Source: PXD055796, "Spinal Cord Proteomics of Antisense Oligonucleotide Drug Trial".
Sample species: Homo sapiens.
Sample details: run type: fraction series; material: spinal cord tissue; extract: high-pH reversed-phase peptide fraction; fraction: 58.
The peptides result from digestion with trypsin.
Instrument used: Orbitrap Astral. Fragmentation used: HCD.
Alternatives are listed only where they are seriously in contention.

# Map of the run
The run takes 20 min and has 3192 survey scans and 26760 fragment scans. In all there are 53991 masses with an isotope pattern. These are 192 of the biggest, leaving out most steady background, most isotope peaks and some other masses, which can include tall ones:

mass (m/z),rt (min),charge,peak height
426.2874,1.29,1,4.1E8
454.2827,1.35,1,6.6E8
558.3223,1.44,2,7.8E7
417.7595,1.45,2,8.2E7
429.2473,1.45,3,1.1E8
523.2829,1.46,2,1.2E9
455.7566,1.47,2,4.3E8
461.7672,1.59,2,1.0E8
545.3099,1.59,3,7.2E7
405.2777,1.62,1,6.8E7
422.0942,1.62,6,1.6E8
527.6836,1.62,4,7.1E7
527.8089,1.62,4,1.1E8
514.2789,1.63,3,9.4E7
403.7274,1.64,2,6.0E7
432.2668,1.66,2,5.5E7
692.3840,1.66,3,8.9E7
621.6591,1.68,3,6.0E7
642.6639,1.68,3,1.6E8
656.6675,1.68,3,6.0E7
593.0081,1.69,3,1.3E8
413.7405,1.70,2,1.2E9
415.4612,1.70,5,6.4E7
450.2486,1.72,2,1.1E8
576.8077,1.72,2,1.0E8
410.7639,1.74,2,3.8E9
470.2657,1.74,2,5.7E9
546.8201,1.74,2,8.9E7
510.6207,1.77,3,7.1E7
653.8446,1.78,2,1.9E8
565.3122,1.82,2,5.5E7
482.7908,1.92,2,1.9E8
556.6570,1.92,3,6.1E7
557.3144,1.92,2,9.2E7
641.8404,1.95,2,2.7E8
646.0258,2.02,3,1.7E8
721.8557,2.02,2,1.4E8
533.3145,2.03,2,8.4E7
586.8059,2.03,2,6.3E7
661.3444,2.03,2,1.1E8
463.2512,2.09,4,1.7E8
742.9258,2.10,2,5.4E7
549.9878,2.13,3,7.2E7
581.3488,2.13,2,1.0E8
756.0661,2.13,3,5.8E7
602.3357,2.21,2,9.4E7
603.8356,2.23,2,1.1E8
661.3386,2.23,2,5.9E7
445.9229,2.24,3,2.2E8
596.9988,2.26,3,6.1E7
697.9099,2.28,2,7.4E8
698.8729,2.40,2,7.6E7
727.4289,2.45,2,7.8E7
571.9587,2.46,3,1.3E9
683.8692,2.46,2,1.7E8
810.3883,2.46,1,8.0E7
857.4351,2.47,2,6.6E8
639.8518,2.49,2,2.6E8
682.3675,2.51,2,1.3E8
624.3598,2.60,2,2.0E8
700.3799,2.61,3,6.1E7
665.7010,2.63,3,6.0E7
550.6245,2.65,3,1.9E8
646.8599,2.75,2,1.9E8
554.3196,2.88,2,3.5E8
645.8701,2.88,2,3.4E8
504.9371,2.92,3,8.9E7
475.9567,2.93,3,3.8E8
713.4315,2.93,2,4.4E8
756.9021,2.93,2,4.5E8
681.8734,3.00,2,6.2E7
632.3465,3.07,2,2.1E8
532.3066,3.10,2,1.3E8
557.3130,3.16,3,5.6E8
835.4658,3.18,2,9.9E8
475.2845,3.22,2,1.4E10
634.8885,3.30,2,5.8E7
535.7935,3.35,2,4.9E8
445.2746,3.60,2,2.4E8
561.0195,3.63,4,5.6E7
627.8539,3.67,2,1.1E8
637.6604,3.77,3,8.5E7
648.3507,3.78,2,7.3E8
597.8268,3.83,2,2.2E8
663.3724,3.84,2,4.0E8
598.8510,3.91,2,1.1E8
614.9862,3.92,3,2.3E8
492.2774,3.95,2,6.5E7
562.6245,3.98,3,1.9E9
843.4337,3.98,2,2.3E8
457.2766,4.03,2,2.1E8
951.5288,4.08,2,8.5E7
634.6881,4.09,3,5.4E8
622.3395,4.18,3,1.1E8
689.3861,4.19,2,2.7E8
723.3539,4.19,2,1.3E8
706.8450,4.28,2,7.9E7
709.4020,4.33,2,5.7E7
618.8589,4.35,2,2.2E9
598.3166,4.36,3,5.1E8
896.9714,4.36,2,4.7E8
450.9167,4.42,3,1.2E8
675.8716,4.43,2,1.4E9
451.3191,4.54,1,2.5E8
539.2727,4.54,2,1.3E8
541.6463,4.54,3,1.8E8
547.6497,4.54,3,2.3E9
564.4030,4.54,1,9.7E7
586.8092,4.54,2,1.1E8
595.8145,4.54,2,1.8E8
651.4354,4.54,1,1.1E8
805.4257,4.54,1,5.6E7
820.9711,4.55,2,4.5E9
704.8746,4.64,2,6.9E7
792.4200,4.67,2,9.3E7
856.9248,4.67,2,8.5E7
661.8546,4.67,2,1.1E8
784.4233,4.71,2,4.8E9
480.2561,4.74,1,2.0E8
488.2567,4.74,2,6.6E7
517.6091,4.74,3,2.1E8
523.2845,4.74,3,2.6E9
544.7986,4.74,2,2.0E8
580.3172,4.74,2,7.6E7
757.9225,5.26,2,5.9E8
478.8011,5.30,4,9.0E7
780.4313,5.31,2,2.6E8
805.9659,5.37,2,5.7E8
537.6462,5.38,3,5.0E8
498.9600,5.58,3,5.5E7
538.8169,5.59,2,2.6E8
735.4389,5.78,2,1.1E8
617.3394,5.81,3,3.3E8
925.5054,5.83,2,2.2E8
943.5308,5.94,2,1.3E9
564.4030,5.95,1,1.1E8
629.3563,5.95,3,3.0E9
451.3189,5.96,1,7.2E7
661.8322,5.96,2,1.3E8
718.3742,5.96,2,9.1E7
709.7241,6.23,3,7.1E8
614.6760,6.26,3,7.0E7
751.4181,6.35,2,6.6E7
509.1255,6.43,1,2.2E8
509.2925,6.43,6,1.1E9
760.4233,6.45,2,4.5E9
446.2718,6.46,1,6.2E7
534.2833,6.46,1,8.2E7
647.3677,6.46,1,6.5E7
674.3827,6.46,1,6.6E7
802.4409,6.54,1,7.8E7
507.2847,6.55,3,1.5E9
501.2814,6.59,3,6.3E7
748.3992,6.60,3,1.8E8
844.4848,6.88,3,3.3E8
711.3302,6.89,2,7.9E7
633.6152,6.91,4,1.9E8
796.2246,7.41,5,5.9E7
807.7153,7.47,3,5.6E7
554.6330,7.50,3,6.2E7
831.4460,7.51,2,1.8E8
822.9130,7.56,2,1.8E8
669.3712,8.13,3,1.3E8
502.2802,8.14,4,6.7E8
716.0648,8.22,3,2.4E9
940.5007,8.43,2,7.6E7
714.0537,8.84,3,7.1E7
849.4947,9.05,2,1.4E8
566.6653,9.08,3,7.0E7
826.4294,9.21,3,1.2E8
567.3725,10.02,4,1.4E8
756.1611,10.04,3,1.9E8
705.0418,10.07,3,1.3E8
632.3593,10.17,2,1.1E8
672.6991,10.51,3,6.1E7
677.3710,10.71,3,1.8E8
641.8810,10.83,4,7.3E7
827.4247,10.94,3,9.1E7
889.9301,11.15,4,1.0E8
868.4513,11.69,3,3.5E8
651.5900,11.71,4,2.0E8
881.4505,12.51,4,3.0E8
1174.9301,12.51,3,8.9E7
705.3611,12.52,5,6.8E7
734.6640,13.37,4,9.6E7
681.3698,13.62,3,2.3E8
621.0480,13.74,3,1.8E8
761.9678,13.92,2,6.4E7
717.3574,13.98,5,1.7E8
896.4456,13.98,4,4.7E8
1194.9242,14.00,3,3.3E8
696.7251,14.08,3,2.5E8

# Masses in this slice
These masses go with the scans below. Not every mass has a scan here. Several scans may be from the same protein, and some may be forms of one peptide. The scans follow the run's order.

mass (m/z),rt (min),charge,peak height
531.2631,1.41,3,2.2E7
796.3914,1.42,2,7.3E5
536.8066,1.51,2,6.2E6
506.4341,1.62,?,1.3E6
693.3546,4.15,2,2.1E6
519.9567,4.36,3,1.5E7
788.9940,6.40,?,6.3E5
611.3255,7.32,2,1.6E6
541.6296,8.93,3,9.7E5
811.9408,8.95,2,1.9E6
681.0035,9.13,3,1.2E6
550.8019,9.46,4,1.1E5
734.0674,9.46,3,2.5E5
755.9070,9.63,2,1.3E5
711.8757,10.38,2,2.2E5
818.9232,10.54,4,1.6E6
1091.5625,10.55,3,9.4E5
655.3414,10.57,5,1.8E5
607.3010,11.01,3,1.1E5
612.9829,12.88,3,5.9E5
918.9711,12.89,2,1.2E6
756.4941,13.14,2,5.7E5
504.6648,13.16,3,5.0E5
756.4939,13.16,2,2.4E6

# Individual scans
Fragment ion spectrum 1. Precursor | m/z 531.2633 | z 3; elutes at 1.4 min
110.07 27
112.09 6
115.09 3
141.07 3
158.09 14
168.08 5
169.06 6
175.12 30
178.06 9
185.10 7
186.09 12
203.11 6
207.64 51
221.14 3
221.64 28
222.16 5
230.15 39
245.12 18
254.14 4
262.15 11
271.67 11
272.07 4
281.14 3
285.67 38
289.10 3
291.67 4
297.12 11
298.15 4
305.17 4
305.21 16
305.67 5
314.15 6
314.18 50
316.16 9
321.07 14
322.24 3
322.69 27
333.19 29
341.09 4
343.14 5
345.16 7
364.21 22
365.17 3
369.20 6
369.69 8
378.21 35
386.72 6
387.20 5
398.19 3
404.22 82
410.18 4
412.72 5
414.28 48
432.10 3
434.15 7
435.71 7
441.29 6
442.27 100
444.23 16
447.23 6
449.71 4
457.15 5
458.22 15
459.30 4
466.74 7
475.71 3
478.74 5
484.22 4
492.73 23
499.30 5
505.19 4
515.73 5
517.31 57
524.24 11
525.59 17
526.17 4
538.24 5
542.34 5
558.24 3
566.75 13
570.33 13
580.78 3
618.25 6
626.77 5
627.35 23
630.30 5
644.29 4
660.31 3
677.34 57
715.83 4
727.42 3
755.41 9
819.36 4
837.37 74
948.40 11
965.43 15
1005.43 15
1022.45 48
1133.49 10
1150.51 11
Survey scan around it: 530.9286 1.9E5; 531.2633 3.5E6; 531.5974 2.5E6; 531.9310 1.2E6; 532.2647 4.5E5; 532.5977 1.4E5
Identified fragments:
mz,ion
110.07,immonium H
112.09,immonium R-NH3
158.09,y1-NH3
175.12,y1
186.09,internal QG
221.64,b1^2+
245.12,y2-NH3
262.15,y2
285.67,b2^2+
289.10,internal QC[Carbamidomethyl]
305.17,b3-H2O^2+
305.21,whole tag
305.67,b3-NH3^2+
314.15,internal QGQ
314.18,b3^2+
316.16,y3-NH3
321.07,internal C[Carbamidomethyl]C[Carbamidomethyl]
333.19,y3
345.16,internal C[Carbamidomethyl]IA
369.69,b4-NH3^2+
378.21,b4^2+
387.20,y4-NH3
404.22,y4
410.18,y7-H2O^2+
414.28,a1
434.15,internal C[Carbamidomethyl]C[Carbamidomethyl]I
442.27,b1
449.71,b5-NH3^2+
458.22,b5^2+
499.30,y5-H2O
505.19,internal C[Carbamidomethyl]C[Carbamidomethyl]IA
517.31,y5
525.59,precursor-NH3^3+
538.24,b6^2+
542.34,a2
566.75,y10-H2O^2+
570.33,b2
627.35,b3
630.30,b8^2+
660.31,y6-NH3
677.34,y6
727.42,a4
755.41,b4
819.36,y7-H2O
837.37,y7
948.40,y8-NH3
965.43,y8
1005.43,y9-NH3
1022.45,y9
1133.49,y10-NH3
1150.51,y10
Best candidate: [TMTpro]-HQGQC[Carbamidomethyl]C[Carbamidomethyl]IAASR
Match probability: 99%
Runners-up: none in contention

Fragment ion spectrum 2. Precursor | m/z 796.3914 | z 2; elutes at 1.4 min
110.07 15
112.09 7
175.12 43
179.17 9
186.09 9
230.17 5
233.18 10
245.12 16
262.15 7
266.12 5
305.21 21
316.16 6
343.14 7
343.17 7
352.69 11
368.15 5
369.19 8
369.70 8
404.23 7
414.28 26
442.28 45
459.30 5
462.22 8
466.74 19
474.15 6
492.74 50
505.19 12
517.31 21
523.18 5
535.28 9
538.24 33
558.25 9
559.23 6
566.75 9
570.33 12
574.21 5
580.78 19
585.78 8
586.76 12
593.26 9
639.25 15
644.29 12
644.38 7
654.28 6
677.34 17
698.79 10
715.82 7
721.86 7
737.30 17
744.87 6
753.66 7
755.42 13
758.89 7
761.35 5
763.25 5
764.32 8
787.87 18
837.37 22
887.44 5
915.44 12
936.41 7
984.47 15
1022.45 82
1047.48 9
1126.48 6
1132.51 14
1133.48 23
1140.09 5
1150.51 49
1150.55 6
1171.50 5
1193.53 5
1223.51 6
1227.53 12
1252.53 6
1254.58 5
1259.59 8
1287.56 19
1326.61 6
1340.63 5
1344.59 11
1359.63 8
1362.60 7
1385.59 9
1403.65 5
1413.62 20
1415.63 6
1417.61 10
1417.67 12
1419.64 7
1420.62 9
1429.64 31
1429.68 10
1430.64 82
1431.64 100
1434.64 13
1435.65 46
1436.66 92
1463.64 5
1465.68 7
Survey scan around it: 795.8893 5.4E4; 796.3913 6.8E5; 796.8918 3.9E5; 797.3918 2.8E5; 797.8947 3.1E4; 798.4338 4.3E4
Same neutral mass as scan 1, in a different charge state and at about the same time. The peaks in common include scan 1's y1, y2, y4, y5, y6, y7, y9 and y10.
Identified fragments:
mz,ion
110.07,immonium H
112.09,immonium R-NH3
175.12,y1
245.12,y2-NH3
262.15,y2
305.21,whole tag
316.16,y3-NH3
404.23,y4
414.28,a1
442.28,b1
505.19,internal C[Carbamidomethyl]C[Carbamidomethyl]IA
517.31,y5
538.24,b6^2+
566.75,y10-H2O^2+
570.33,b2
585.78,b7-H2O^2+
677.34,y6
755.42,b4
787.87,precursor-NH3^2+
837.37,y7
915.44,b5
1022.45,y9
1132.51,y10-H2O
1133.48,y10-NH3
1150.51,y10
1259.59,b8
1417.67,b10
Best candidate: [TMTpro]-HQGQC[Carbamidomethyl]C[Carbamidomethyl]IAASR
Match probability: 99%
Runners-up: none in contention

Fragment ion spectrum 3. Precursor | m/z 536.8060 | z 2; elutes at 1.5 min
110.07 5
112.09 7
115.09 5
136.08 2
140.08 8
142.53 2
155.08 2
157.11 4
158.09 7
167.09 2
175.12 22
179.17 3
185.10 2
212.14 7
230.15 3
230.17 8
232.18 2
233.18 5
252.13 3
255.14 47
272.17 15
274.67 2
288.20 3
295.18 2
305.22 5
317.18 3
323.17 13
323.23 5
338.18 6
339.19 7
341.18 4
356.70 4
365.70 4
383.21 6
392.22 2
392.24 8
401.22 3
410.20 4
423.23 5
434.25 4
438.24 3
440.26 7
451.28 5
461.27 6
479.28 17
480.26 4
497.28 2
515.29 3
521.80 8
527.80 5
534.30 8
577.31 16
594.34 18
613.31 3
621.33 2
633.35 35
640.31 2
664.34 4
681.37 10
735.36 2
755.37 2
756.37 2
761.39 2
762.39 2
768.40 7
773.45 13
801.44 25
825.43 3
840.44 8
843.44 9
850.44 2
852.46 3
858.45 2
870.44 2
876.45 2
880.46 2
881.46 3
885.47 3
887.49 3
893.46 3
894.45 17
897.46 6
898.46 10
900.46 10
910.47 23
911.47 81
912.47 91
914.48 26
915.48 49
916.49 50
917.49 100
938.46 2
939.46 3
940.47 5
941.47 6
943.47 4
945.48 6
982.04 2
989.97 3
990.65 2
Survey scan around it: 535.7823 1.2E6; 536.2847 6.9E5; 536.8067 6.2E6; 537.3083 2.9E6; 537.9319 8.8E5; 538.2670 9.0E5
Identified fragments:
mz,ion
112.09,immonium R-NH3
157.11,y1-H2O
158.09,y1-NH3
175.12,y1
252.13,internal PGP
255.14,y2-NH3
272.17,y2
323.17,internal PGPA
392.24,b1
423.23,y4-NH3
440.26,y4
451.28,a2
461.27,b2-H2O
479.28,b2
480.26,y5-NH3
497.28,y5
527.80,precursor-H2O^2+
577.31,y6-NH3
594.34,y6
633.35,b4
664.34,y7-NH3
681.37,y7
773.45,a6
801.44,b6
Best candidate: [TMTpro]-SSPGPAPR
Match probability: 99%
Runners-up: none in contention

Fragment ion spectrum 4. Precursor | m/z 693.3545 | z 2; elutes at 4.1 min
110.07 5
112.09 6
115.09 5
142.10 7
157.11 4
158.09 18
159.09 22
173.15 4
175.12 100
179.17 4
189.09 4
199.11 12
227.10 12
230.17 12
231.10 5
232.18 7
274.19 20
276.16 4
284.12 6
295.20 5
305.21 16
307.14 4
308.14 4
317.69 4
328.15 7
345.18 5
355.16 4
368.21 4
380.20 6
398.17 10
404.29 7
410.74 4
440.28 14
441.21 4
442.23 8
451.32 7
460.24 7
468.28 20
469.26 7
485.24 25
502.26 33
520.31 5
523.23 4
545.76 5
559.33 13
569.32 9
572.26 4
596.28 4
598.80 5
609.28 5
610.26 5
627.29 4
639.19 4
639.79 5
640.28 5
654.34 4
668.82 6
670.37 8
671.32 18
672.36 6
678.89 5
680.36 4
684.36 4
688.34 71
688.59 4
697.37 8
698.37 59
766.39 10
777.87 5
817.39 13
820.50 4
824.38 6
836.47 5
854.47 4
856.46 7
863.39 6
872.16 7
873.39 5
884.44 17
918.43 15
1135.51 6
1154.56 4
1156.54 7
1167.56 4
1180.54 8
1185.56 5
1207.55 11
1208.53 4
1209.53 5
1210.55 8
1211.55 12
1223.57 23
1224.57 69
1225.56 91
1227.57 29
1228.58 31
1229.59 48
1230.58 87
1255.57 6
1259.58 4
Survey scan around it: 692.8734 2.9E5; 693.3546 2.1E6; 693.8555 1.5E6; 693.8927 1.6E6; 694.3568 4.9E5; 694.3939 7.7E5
Identified fragments:
mz,ion
112.09,immonium R-NH3
157.11,y1-H2O
158.09,y1-NH3
159.09,immonium W
175.12,y1
305.21,whole tag
328.15,internal PTE
440.28,a1
468.28,b1
485.24,y4-NH3
502.26,y4
569.32,b2
670.37,a3
671.32,y5-NH3
680.36,b3-H2O
688.34,y5
698.37,b3
817.39,y6
884.44,b4
918.43,y7
Best candidate: [TMTpro]-YTEWPTER
Match probability: 99%
Runners-up: none in contention

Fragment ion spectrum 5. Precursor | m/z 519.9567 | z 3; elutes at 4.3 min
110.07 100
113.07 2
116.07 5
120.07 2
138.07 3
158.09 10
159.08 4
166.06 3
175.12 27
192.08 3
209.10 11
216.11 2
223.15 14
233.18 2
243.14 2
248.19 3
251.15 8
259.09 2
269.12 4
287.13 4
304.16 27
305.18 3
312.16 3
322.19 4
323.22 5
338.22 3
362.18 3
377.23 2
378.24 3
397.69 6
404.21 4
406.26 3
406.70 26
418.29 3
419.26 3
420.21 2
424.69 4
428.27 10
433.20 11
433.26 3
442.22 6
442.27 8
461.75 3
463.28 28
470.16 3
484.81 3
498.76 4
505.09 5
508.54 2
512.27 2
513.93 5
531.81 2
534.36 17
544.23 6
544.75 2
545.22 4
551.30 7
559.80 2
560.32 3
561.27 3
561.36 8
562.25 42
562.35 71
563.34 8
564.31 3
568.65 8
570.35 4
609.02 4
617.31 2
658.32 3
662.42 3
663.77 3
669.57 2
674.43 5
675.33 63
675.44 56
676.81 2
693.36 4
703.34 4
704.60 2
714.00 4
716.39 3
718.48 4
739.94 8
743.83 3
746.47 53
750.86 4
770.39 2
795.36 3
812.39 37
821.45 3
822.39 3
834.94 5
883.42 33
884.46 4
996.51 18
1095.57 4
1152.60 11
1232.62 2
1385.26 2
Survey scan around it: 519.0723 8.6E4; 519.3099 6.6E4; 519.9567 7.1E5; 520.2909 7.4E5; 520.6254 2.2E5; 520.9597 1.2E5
Identified fragments:
mz,ion
110.07,immonium H
158.09,y1-NH3
175.12,y1
209.10,internal AH
223.15,internal HL-CO
251.15,internal HL
259.09,internal EE
287.13,y2-NH3
304.16,y2
322.19,internal LAH
397.69,y6-H2O^2+
406.26,b1
406.70,y6^2+
433.20,y3
433.26,b6-H2O^2+
442.22,y7^2+
442.27,b6^2+
463.28,b2
498.76,y8^2+
534.36,a3
544.23,y4-H2O
545.22,y4-NH3
562.25,y4
562.35,b3
563.34,b8^2+
675.33,y5
675.44,b4
718.48,a5
746.47,b5
795.36,y6-NH3
812.39,y6
883.42,y7
996.51,y8
1095.57,y9
1152.60,y10
Best candidate: [TMTpro]-TGVLAHLEEER
Match probability: 99%
Runners-up: none in contention

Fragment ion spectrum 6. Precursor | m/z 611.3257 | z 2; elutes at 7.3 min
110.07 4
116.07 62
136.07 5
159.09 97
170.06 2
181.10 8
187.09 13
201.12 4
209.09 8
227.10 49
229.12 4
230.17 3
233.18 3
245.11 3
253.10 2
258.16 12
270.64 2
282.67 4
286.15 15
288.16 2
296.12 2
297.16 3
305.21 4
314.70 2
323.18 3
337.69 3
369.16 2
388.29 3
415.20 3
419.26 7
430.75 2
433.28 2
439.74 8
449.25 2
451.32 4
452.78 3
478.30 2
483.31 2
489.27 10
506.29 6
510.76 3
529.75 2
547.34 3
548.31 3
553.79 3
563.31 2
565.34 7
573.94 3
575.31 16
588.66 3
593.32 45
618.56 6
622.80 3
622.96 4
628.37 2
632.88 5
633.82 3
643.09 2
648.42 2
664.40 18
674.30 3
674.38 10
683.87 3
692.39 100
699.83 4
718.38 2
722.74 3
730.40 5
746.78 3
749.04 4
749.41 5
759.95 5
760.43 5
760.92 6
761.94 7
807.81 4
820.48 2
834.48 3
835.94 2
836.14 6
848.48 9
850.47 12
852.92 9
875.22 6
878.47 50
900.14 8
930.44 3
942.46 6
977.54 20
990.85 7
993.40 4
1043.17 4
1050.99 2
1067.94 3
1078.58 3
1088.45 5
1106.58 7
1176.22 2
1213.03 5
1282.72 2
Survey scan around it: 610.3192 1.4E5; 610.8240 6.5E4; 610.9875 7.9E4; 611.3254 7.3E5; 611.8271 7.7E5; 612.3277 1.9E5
Identified fragments:
mz,ion
116.07,y1
159.09,immonium W
201.12,internal VE-CO
227.10,y2-H2O
229.12,internal VE
245.11,y2
258.16,internal VW-CO
286.15,internal VW
305.21,whole tag
415.20,internal WVE
419.26,b1
478.30,a2
506.29,b2
575.31,b3-H2O
593.32,b3
664.40,a4
674.38,b4-H2O
692.39,b4
850.47,a5
878.47,b5
977.54,b6
1078.58,a7
1106.58,b7
Best candidate: [TMTpro]-NSSVWVEP
Match probability: 99%
Runners-up: none in contention

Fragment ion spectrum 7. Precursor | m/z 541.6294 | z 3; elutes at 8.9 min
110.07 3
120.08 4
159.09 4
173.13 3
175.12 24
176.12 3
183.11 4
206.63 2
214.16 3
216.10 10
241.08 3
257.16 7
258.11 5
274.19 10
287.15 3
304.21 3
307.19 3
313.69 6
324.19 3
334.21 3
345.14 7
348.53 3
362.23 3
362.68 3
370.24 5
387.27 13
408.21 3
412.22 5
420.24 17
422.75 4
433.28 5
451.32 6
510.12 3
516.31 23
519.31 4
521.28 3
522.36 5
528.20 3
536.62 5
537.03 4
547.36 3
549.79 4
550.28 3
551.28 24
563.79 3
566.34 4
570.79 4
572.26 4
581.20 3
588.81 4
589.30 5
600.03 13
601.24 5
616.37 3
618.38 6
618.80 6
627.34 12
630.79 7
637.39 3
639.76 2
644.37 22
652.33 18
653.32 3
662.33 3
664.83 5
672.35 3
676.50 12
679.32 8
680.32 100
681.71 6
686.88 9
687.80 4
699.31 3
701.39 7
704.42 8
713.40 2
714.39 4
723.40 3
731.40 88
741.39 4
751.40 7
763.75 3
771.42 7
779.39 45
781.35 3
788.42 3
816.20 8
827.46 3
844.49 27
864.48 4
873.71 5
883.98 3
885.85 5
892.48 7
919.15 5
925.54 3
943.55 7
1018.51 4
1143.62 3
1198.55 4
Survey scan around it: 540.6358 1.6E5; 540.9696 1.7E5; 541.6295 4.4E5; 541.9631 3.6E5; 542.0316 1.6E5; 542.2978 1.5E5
Identified fragments:
mz,ion
175.12,y1
216.10,internal SQ
257.16,y2-NH3
258.11,internal QE
274.19,y2
313.69,y5-H2O^2+
345.14,internal SQE
370.24,y3-NH3
387.27,y3
420.24,b1
422.75,y7^2+
516.31,y4
551.28,b2
627.34,y5-NH3
644.37,y5
652.33,a3
680.32,b3
713.40,y6-H2O
731.40,y6
751.40,a4
779.39,b4
827.46,y7-NH3
844.49,y7
864.48,a5
892.48,b5
925.54,y8-H2O
943.55,y8
Best candidate: [TMTpro]-DMEVLSQEIVR
Match probability: 99%
Runners-up: none in contention

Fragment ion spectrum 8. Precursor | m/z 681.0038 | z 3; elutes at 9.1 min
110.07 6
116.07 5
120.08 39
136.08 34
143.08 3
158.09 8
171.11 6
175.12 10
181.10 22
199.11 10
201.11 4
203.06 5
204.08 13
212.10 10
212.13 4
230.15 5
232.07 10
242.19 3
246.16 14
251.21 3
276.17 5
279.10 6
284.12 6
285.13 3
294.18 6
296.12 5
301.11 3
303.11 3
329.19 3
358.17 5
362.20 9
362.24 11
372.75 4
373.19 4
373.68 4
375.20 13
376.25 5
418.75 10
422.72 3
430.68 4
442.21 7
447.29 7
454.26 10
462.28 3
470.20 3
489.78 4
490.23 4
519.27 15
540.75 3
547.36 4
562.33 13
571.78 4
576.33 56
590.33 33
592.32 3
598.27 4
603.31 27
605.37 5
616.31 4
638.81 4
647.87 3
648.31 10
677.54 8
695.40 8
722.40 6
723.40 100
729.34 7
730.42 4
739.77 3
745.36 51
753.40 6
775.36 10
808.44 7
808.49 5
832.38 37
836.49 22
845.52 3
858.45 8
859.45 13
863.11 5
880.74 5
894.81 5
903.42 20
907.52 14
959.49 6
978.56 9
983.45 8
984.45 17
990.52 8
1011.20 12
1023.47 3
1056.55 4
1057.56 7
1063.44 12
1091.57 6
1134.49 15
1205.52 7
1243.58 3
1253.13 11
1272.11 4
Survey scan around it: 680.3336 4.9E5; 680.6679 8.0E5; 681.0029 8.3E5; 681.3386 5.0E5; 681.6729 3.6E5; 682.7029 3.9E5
Identified fragments:
mz,ion
120.08,immonium F
143.08,internal AA
158.09,y1-NH3
175.12,y1
204.08,internal AC[Carbamidomethyl]-CO
232.07,internal AC[Carbamidomethyl]
246.16,y2
301.11,internal AGGD
303.11,internal AAC[Carbamidomethyl]
358.17,y3-NH3
375.20,y3
376.25,b1
447.29,b2
490.23,y4
576.33,b3
603.31,y5
695.40,a4
723.40,b4
775.36,y7
808.49,a5
832.38,y8
836.49,b5
903.42,y9
907.52,b6
978.56,b7
1063.44,y10
1134.49,y11
1205.52,y12
Best candidate: [TMTpro]-AAEFLAAC[Carbamidomethyl]AGGDLDEAR
Match probability: 99%
Runners-up: none in contention

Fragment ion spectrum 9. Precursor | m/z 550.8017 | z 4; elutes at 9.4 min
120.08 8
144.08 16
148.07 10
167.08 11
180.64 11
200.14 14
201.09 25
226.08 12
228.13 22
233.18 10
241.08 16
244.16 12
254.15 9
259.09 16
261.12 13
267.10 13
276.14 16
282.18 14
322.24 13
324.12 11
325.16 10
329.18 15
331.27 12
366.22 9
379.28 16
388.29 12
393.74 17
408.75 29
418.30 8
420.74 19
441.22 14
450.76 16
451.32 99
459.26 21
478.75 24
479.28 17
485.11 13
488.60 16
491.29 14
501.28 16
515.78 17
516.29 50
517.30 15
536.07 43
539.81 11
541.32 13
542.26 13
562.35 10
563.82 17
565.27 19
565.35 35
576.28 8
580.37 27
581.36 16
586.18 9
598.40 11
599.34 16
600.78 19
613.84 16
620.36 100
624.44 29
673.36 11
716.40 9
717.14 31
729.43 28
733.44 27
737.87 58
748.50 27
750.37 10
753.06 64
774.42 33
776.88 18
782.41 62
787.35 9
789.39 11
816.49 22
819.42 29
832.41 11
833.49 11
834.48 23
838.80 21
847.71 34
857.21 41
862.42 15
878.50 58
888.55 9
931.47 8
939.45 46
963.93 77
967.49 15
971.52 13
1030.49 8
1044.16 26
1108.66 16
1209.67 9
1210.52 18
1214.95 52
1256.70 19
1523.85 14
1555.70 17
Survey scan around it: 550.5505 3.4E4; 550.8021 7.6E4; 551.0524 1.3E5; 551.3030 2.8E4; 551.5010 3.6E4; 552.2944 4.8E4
Identified fragments:
mz,ion
418.30,b1
451.32,y1
562.35,y2-H2O
620.36,b3
733.44,b4
782.41,y11-NH3^2+
834.48,b5
967.49,y5
Best candidate: [TMTpro]-ISDLTTNLAEEEEK[TMTpro]
Match probability: 99%
Runners-up: none in contention

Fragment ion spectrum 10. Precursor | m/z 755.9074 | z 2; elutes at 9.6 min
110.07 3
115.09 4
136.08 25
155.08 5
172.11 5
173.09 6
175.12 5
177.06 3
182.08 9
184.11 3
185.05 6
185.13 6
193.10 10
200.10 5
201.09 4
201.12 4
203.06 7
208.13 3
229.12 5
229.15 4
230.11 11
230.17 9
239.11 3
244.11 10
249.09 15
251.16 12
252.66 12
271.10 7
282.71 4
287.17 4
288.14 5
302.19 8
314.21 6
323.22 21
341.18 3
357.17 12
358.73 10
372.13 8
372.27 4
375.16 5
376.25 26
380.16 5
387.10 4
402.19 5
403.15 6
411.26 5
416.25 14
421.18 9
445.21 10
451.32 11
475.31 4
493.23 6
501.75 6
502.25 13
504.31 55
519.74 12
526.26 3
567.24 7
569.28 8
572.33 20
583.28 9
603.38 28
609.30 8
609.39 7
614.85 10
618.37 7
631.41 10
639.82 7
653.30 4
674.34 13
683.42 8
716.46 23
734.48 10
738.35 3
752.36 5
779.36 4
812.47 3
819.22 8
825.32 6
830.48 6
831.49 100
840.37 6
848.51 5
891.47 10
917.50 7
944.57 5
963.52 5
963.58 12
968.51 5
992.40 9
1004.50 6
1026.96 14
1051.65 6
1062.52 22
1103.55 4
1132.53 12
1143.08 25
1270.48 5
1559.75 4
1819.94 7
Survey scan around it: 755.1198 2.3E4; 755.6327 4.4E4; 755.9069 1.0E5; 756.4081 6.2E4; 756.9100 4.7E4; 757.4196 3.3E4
Identified fragments:
mz,ion
136.08,immonium Y
182.08,y1
239.11,y2
357.17,internal DLQ
376.25,b1
504.31,b2
567.24,y5
603.38,b3
716.46,b4
831.49,b5
944.57,b6
Best candidate: [TMTpro]-AQVIDLQAEGY
Match probability: 99%
Runners-up: none in contention

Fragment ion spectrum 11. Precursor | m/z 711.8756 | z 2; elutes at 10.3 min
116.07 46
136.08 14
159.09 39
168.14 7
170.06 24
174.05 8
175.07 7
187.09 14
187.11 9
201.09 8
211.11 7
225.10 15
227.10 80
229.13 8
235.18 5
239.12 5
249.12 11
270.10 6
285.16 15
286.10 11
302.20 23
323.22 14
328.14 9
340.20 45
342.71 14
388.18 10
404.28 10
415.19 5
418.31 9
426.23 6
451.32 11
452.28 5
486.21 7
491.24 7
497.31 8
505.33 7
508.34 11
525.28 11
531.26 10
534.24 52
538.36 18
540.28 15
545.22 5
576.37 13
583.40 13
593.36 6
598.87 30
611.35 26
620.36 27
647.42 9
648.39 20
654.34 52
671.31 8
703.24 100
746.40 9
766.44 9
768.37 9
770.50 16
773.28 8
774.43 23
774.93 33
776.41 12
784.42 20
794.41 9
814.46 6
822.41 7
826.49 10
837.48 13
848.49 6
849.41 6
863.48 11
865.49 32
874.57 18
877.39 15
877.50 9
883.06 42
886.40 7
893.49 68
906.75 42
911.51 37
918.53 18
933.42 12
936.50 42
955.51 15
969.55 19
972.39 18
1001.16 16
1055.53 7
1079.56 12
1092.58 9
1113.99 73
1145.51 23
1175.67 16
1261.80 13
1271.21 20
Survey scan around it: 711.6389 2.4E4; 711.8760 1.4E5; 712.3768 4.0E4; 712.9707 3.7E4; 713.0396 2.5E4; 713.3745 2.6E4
Relative to scan 6, this peptide measures about 201.10 Da heavier. Shared peaks include that scan's y1. Shifted by that mass: that scan's b1 to 620.36 (b3 here), b3 to 794.41 (b5 here), b4 to 893.49 (b6 here), b5 to 1079.56 (b7 here).
Identified fragments:
mz,ion
116.07,y1
159.09,immonium W
227.10,y2-H2O
404.28,b1
505.33,b2
620.36,b3
776.41,b5-H2O
794.41,b5
865.49,a6
893.49,b6
1079.56,b7
Best candidate: [TMTpro]-VTN[Deamidated]SSVWVEP
Match probability: 99%
Runners-up: none in contention

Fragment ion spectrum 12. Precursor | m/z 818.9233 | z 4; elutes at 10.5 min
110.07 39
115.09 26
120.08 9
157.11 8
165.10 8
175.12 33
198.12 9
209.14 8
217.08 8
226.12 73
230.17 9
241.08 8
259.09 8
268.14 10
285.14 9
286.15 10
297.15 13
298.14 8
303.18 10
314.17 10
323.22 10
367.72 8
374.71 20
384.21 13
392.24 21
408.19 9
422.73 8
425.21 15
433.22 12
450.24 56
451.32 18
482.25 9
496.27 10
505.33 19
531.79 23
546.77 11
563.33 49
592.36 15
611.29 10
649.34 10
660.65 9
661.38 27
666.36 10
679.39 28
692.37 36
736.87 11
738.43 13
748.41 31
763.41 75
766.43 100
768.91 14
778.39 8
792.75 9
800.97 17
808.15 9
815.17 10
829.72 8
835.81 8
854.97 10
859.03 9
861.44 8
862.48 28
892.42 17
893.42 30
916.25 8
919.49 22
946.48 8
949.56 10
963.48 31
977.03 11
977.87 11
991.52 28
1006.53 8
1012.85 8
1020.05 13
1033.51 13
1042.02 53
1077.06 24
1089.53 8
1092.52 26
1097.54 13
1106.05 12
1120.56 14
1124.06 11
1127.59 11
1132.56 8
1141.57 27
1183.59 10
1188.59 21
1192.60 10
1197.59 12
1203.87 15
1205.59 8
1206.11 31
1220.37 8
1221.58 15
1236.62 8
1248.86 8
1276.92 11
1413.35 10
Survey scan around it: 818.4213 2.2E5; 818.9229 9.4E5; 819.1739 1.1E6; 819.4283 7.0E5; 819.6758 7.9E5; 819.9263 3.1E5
Identified fragments:
mz,ion
120.08,immonium F
157.11,y1-H2O
175.12,y1
198.12,internal PQ-CO
226.12,internal PQ
241.08,internal EE-H2O
259.09,internal EE
286.15,y2-NH3
297.15,internal PQA
298.14,internal PAE
303.18,y2
314.17,internal AEL
392.24,b1
422.73,y7-H2O^2+
425.21,internal PQAQ
433.22,y3-NH3
450.24,y3
505.33,b2
563.33,y4
592.36,b3
661.38,b4-H2O
679.39,b4
692.37,y5
738.43,a5
748.41,b5-H2O
763.41,y6
766.43,b5
854.97,b14^2+
862.48,y7
919.49,b15^2+
1033.51,y18-NH3^2+
1042.02,y18^2+
1077.06,b18^2+
1097.54,y19-NH3^2+
1106.05,y19^2+
1120.56,y9
1132.56,b19-H2O^2+
1141.57,b19^2+
1197.59,b20-NH3^2+
1205.59,y21^2+
1206.11,b20^2+
Best candidate: [TMTpro]-SLSSSPQAQPPRPAELSDEEVAELFQR
Match probability: 99%
Runners-up: none in contention

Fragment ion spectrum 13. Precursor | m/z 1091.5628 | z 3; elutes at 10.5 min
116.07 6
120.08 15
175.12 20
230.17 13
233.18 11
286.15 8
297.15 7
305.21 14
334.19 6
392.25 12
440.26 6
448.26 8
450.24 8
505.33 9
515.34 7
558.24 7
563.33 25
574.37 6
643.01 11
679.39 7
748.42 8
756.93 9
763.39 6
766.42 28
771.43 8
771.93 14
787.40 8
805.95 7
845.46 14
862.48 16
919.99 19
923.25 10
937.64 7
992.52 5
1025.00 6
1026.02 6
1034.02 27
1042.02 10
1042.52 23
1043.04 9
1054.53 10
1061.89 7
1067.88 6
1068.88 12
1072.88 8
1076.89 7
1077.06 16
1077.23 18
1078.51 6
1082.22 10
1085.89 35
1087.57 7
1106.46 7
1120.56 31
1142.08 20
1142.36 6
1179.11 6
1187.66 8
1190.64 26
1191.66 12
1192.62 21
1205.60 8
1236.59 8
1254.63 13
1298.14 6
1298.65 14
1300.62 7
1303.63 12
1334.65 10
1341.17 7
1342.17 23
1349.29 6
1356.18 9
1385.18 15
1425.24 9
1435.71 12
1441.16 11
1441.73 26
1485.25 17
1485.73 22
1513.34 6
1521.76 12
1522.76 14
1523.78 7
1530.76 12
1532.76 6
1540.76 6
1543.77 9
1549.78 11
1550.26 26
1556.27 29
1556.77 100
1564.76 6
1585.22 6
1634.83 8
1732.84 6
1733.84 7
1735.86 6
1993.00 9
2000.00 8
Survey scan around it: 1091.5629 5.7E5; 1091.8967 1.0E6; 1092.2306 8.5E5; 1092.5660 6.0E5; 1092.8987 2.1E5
The same neutral mass as scan 12, at another charge and at about the same time. Shared peaks include that scan's b18^2+, y1, y3, y4, y7, y9, y18^2+ and y21^2+.
Identified fragments:
mz,ion
120.08,immonium F
175.12,y1
286.15,y2-NH3
297.15,internal PQA
305.21,whole tag
392.25,b1
450.24,y3
505.33,b2
563.33,y4
679.39,b4
748.42,b5-H2O
766.42,b5
845.46,b6-H2O
862.48,y7
1042.02,y18^2+
1042.52,y18^2+ M+1
1077.06,b18^2+
1085.89,precursor-NH3^3+
1120.56,y9
1190.64,b9
1205.60,y21^2+
1341.17,y24^2+
1435.71,y12
1485.73,b25^2+
1540.76,b26-H2O^2+
1549.78,b26^2+
1564.76,y13
1732.84,y15
1733.84,y15 M+1
Best candidate: [TMTpro]-SLSSSPQAQPPRPAELSDEEVAELFQR
Match probability: 99%
Runners-up: none in contention

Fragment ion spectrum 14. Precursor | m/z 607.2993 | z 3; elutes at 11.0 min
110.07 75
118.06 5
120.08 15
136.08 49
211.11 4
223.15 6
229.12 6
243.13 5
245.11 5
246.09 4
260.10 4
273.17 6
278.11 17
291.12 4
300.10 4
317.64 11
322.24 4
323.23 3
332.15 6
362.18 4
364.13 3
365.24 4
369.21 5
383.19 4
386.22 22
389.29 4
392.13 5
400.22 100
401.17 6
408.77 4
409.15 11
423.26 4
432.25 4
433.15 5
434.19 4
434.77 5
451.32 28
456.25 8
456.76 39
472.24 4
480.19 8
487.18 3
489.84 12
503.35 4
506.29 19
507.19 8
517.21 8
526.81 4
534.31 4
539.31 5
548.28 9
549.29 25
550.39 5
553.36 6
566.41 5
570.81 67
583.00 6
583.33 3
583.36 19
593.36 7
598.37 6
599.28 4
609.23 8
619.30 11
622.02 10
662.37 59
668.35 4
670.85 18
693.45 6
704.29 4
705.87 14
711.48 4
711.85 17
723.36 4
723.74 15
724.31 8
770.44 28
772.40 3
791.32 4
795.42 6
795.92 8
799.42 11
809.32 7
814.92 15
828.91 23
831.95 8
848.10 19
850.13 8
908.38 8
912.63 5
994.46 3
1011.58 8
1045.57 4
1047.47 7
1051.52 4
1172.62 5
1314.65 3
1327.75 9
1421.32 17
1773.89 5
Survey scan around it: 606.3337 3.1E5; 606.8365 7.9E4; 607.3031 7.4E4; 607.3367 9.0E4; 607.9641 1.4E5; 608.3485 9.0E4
Identified fragments: -
Best candidate: unknown

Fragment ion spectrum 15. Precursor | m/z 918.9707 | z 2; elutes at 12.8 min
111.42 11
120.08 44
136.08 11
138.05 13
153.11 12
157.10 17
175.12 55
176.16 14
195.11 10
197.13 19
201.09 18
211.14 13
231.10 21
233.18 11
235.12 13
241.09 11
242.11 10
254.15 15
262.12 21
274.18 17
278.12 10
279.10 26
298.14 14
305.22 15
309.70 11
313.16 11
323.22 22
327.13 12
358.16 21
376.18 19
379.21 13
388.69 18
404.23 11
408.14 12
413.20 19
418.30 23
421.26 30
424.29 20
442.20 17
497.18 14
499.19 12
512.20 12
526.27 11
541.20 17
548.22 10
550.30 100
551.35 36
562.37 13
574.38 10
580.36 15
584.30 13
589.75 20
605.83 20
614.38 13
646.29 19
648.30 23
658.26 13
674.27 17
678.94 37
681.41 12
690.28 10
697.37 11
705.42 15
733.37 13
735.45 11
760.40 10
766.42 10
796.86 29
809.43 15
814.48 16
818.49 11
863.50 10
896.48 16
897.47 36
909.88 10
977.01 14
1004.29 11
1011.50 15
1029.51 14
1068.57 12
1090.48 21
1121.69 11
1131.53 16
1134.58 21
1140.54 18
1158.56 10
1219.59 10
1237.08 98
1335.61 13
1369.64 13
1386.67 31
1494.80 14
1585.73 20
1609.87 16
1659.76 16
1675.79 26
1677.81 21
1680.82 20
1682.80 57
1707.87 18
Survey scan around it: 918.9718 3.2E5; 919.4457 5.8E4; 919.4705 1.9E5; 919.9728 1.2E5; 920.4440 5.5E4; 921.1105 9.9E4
Identified fragments:
mz,ion
120.08,immonium F
136.08,immonium Y
175.12,y1
274.18,y2
305.22,whole tag
358.16,internal VEE
376.18,internal EFV
404.23,y3-NH3
408.14,internal YDE
421.26,y3
424.29,a1
550.30,y4
551.35,b2
648.30,y5-NH3
809.43,b4
896.48,b5
Best candidate: [TMTpro]-FVEESIYDEFVR
Match probability: 99%
Runners-up: none in contention

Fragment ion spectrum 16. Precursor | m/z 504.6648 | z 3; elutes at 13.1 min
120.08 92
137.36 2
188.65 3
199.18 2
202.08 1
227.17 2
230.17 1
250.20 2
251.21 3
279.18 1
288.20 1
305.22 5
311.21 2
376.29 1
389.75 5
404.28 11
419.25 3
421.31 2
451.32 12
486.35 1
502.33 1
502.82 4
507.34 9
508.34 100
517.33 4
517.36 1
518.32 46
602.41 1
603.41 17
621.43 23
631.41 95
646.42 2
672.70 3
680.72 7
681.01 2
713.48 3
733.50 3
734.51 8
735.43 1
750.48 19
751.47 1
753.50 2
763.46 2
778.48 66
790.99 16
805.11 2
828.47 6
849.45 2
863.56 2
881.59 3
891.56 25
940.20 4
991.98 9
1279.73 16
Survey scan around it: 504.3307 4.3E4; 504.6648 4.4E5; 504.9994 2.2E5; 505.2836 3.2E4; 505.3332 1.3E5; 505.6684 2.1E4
Identified fragments:
mz,ion
120.08,immonium F
199.18,internal IL-CO
227.17,internal IL
311.21,y3^2+
376.29,a1
404.28,b1
451.32,y1
508.34,y2
518.32,b2
603.41,a3
621.43,y3
631.41,b3
734.51,y4
750.48,a4
778.48,b4
863.56,a5
891.56,b5
Best candidate: [TMTpro]-VNLFILGK[TMTpro]
Match probability: 99%
Runners-up: none in contention

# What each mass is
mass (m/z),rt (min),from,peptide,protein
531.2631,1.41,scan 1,[TMTpro]-HQGQC[Carbamidomethyl]C[Carbamidomethyl]IAASR,ALDH1A1
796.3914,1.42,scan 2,[TMTpro]-HQGQC[Carbamidomethyl]C[Carbamidomethyl]IAASR,ALDH1A1
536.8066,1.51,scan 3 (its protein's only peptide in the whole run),[TMTpro]-SSPGPAPR,TMEM245 (rests on one peptide)
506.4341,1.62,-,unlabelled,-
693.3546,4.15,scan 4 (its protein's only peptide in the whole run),[TMTpro]-YTEWPTER,ARHGEF12 (rests on one peptide)
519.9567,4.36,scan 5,[TMTpro]-TGVLAHLEEER,MYH11
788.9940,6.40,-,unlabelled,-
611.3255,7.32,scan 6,[TMTpro]-NSSVWVEP,FBXO2
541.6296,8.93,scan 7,[TMTpro]-DMEVLSQEIVR,GRIPAP1
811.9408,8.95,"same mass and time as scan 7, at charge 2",[TMTpro]-DMEVLSQEIVR,GRIPAP1
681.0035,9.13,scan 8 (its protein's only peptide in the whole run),[TMTpro]-AAEFLAAC[Carbamidomethyl]AGGDLDEAR,PPP1R12C (rests on one peptide)
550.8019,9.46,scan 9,[TMTpro]-ISDLTTNLAEEEEK[TMTpro],MYH11
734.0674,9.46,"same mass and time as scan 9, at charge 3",[TMTpro]-ISDLTTNLAEEEEK[TMTpro],MYH11
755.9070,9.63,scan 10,[TMTpro]-AQVIDLQAEGY,FBXO2
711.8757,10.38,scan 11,[TMTpro]-VTN[Deamidated]SSVWVEP,FBXO2
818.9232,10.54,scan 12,[TMTpro]-SLSSSPQAQPPRPAELSDEEVAELFQR,GRIPAP1
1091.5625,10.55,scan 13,[TMTpro]-SLSSSPQAQPPRPAELSDEEVAELFQR,GRIPAP1
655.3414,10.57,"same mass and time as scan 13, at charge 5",[TMTpro]-SLSSSPQAQPPRPAELSDEEVAELFQR,GRIPAP1
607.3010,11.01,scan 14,unlabelled,-
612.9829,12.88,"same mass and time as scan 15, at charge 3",[TMTpro]-FVEESIYDEFVR,ALDH1A1
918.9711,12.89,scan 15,[TMTpro]-FVEESIYDEFVR,ALDH1A1
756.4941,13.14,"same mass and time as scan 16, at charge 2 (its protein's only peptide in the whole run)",[TMTpro]-VNLFILGK[TMTpro],ARHGAP5 (rests on one peptide)
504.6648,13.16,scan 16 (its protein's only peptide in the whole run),[TMTpro]-VNLFILGK[TMTpro],ARHGAP5 (rests on one peptide)
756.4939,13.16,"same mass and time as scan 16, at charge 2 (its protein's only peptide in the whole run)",[TMTpro]-VNLFILGK[TMTpro],ARHGAP5 (rests on one peptide)

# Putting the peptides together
- Scans 1, 2 and 15: 2 peptides of Aldehyde dehydrogenase 1A1 (ALDH1A1, P00352). These scans cover residues 298-308 and 310-321 of its 501 residues.
- Scans 5 and 9: 2 peptides of Myosin-11 (MYH11, P35749). These scans cover residues 772-782 and 1008-1021 of its 1972 residues.
- Scans 6, 10 and 11: 3 peptides of F-box only protein 2 (FBXO2, Q9UK22). These scans cover residues 179-189 and 287-296 of its 296 residues.
- Scans 7, 12 and 13: 2 peptides of GRIP1-associated protein 1 (GRIPAP1, Q4V328). These scans cover residues 688-714 and 812-822 of its 841 residues.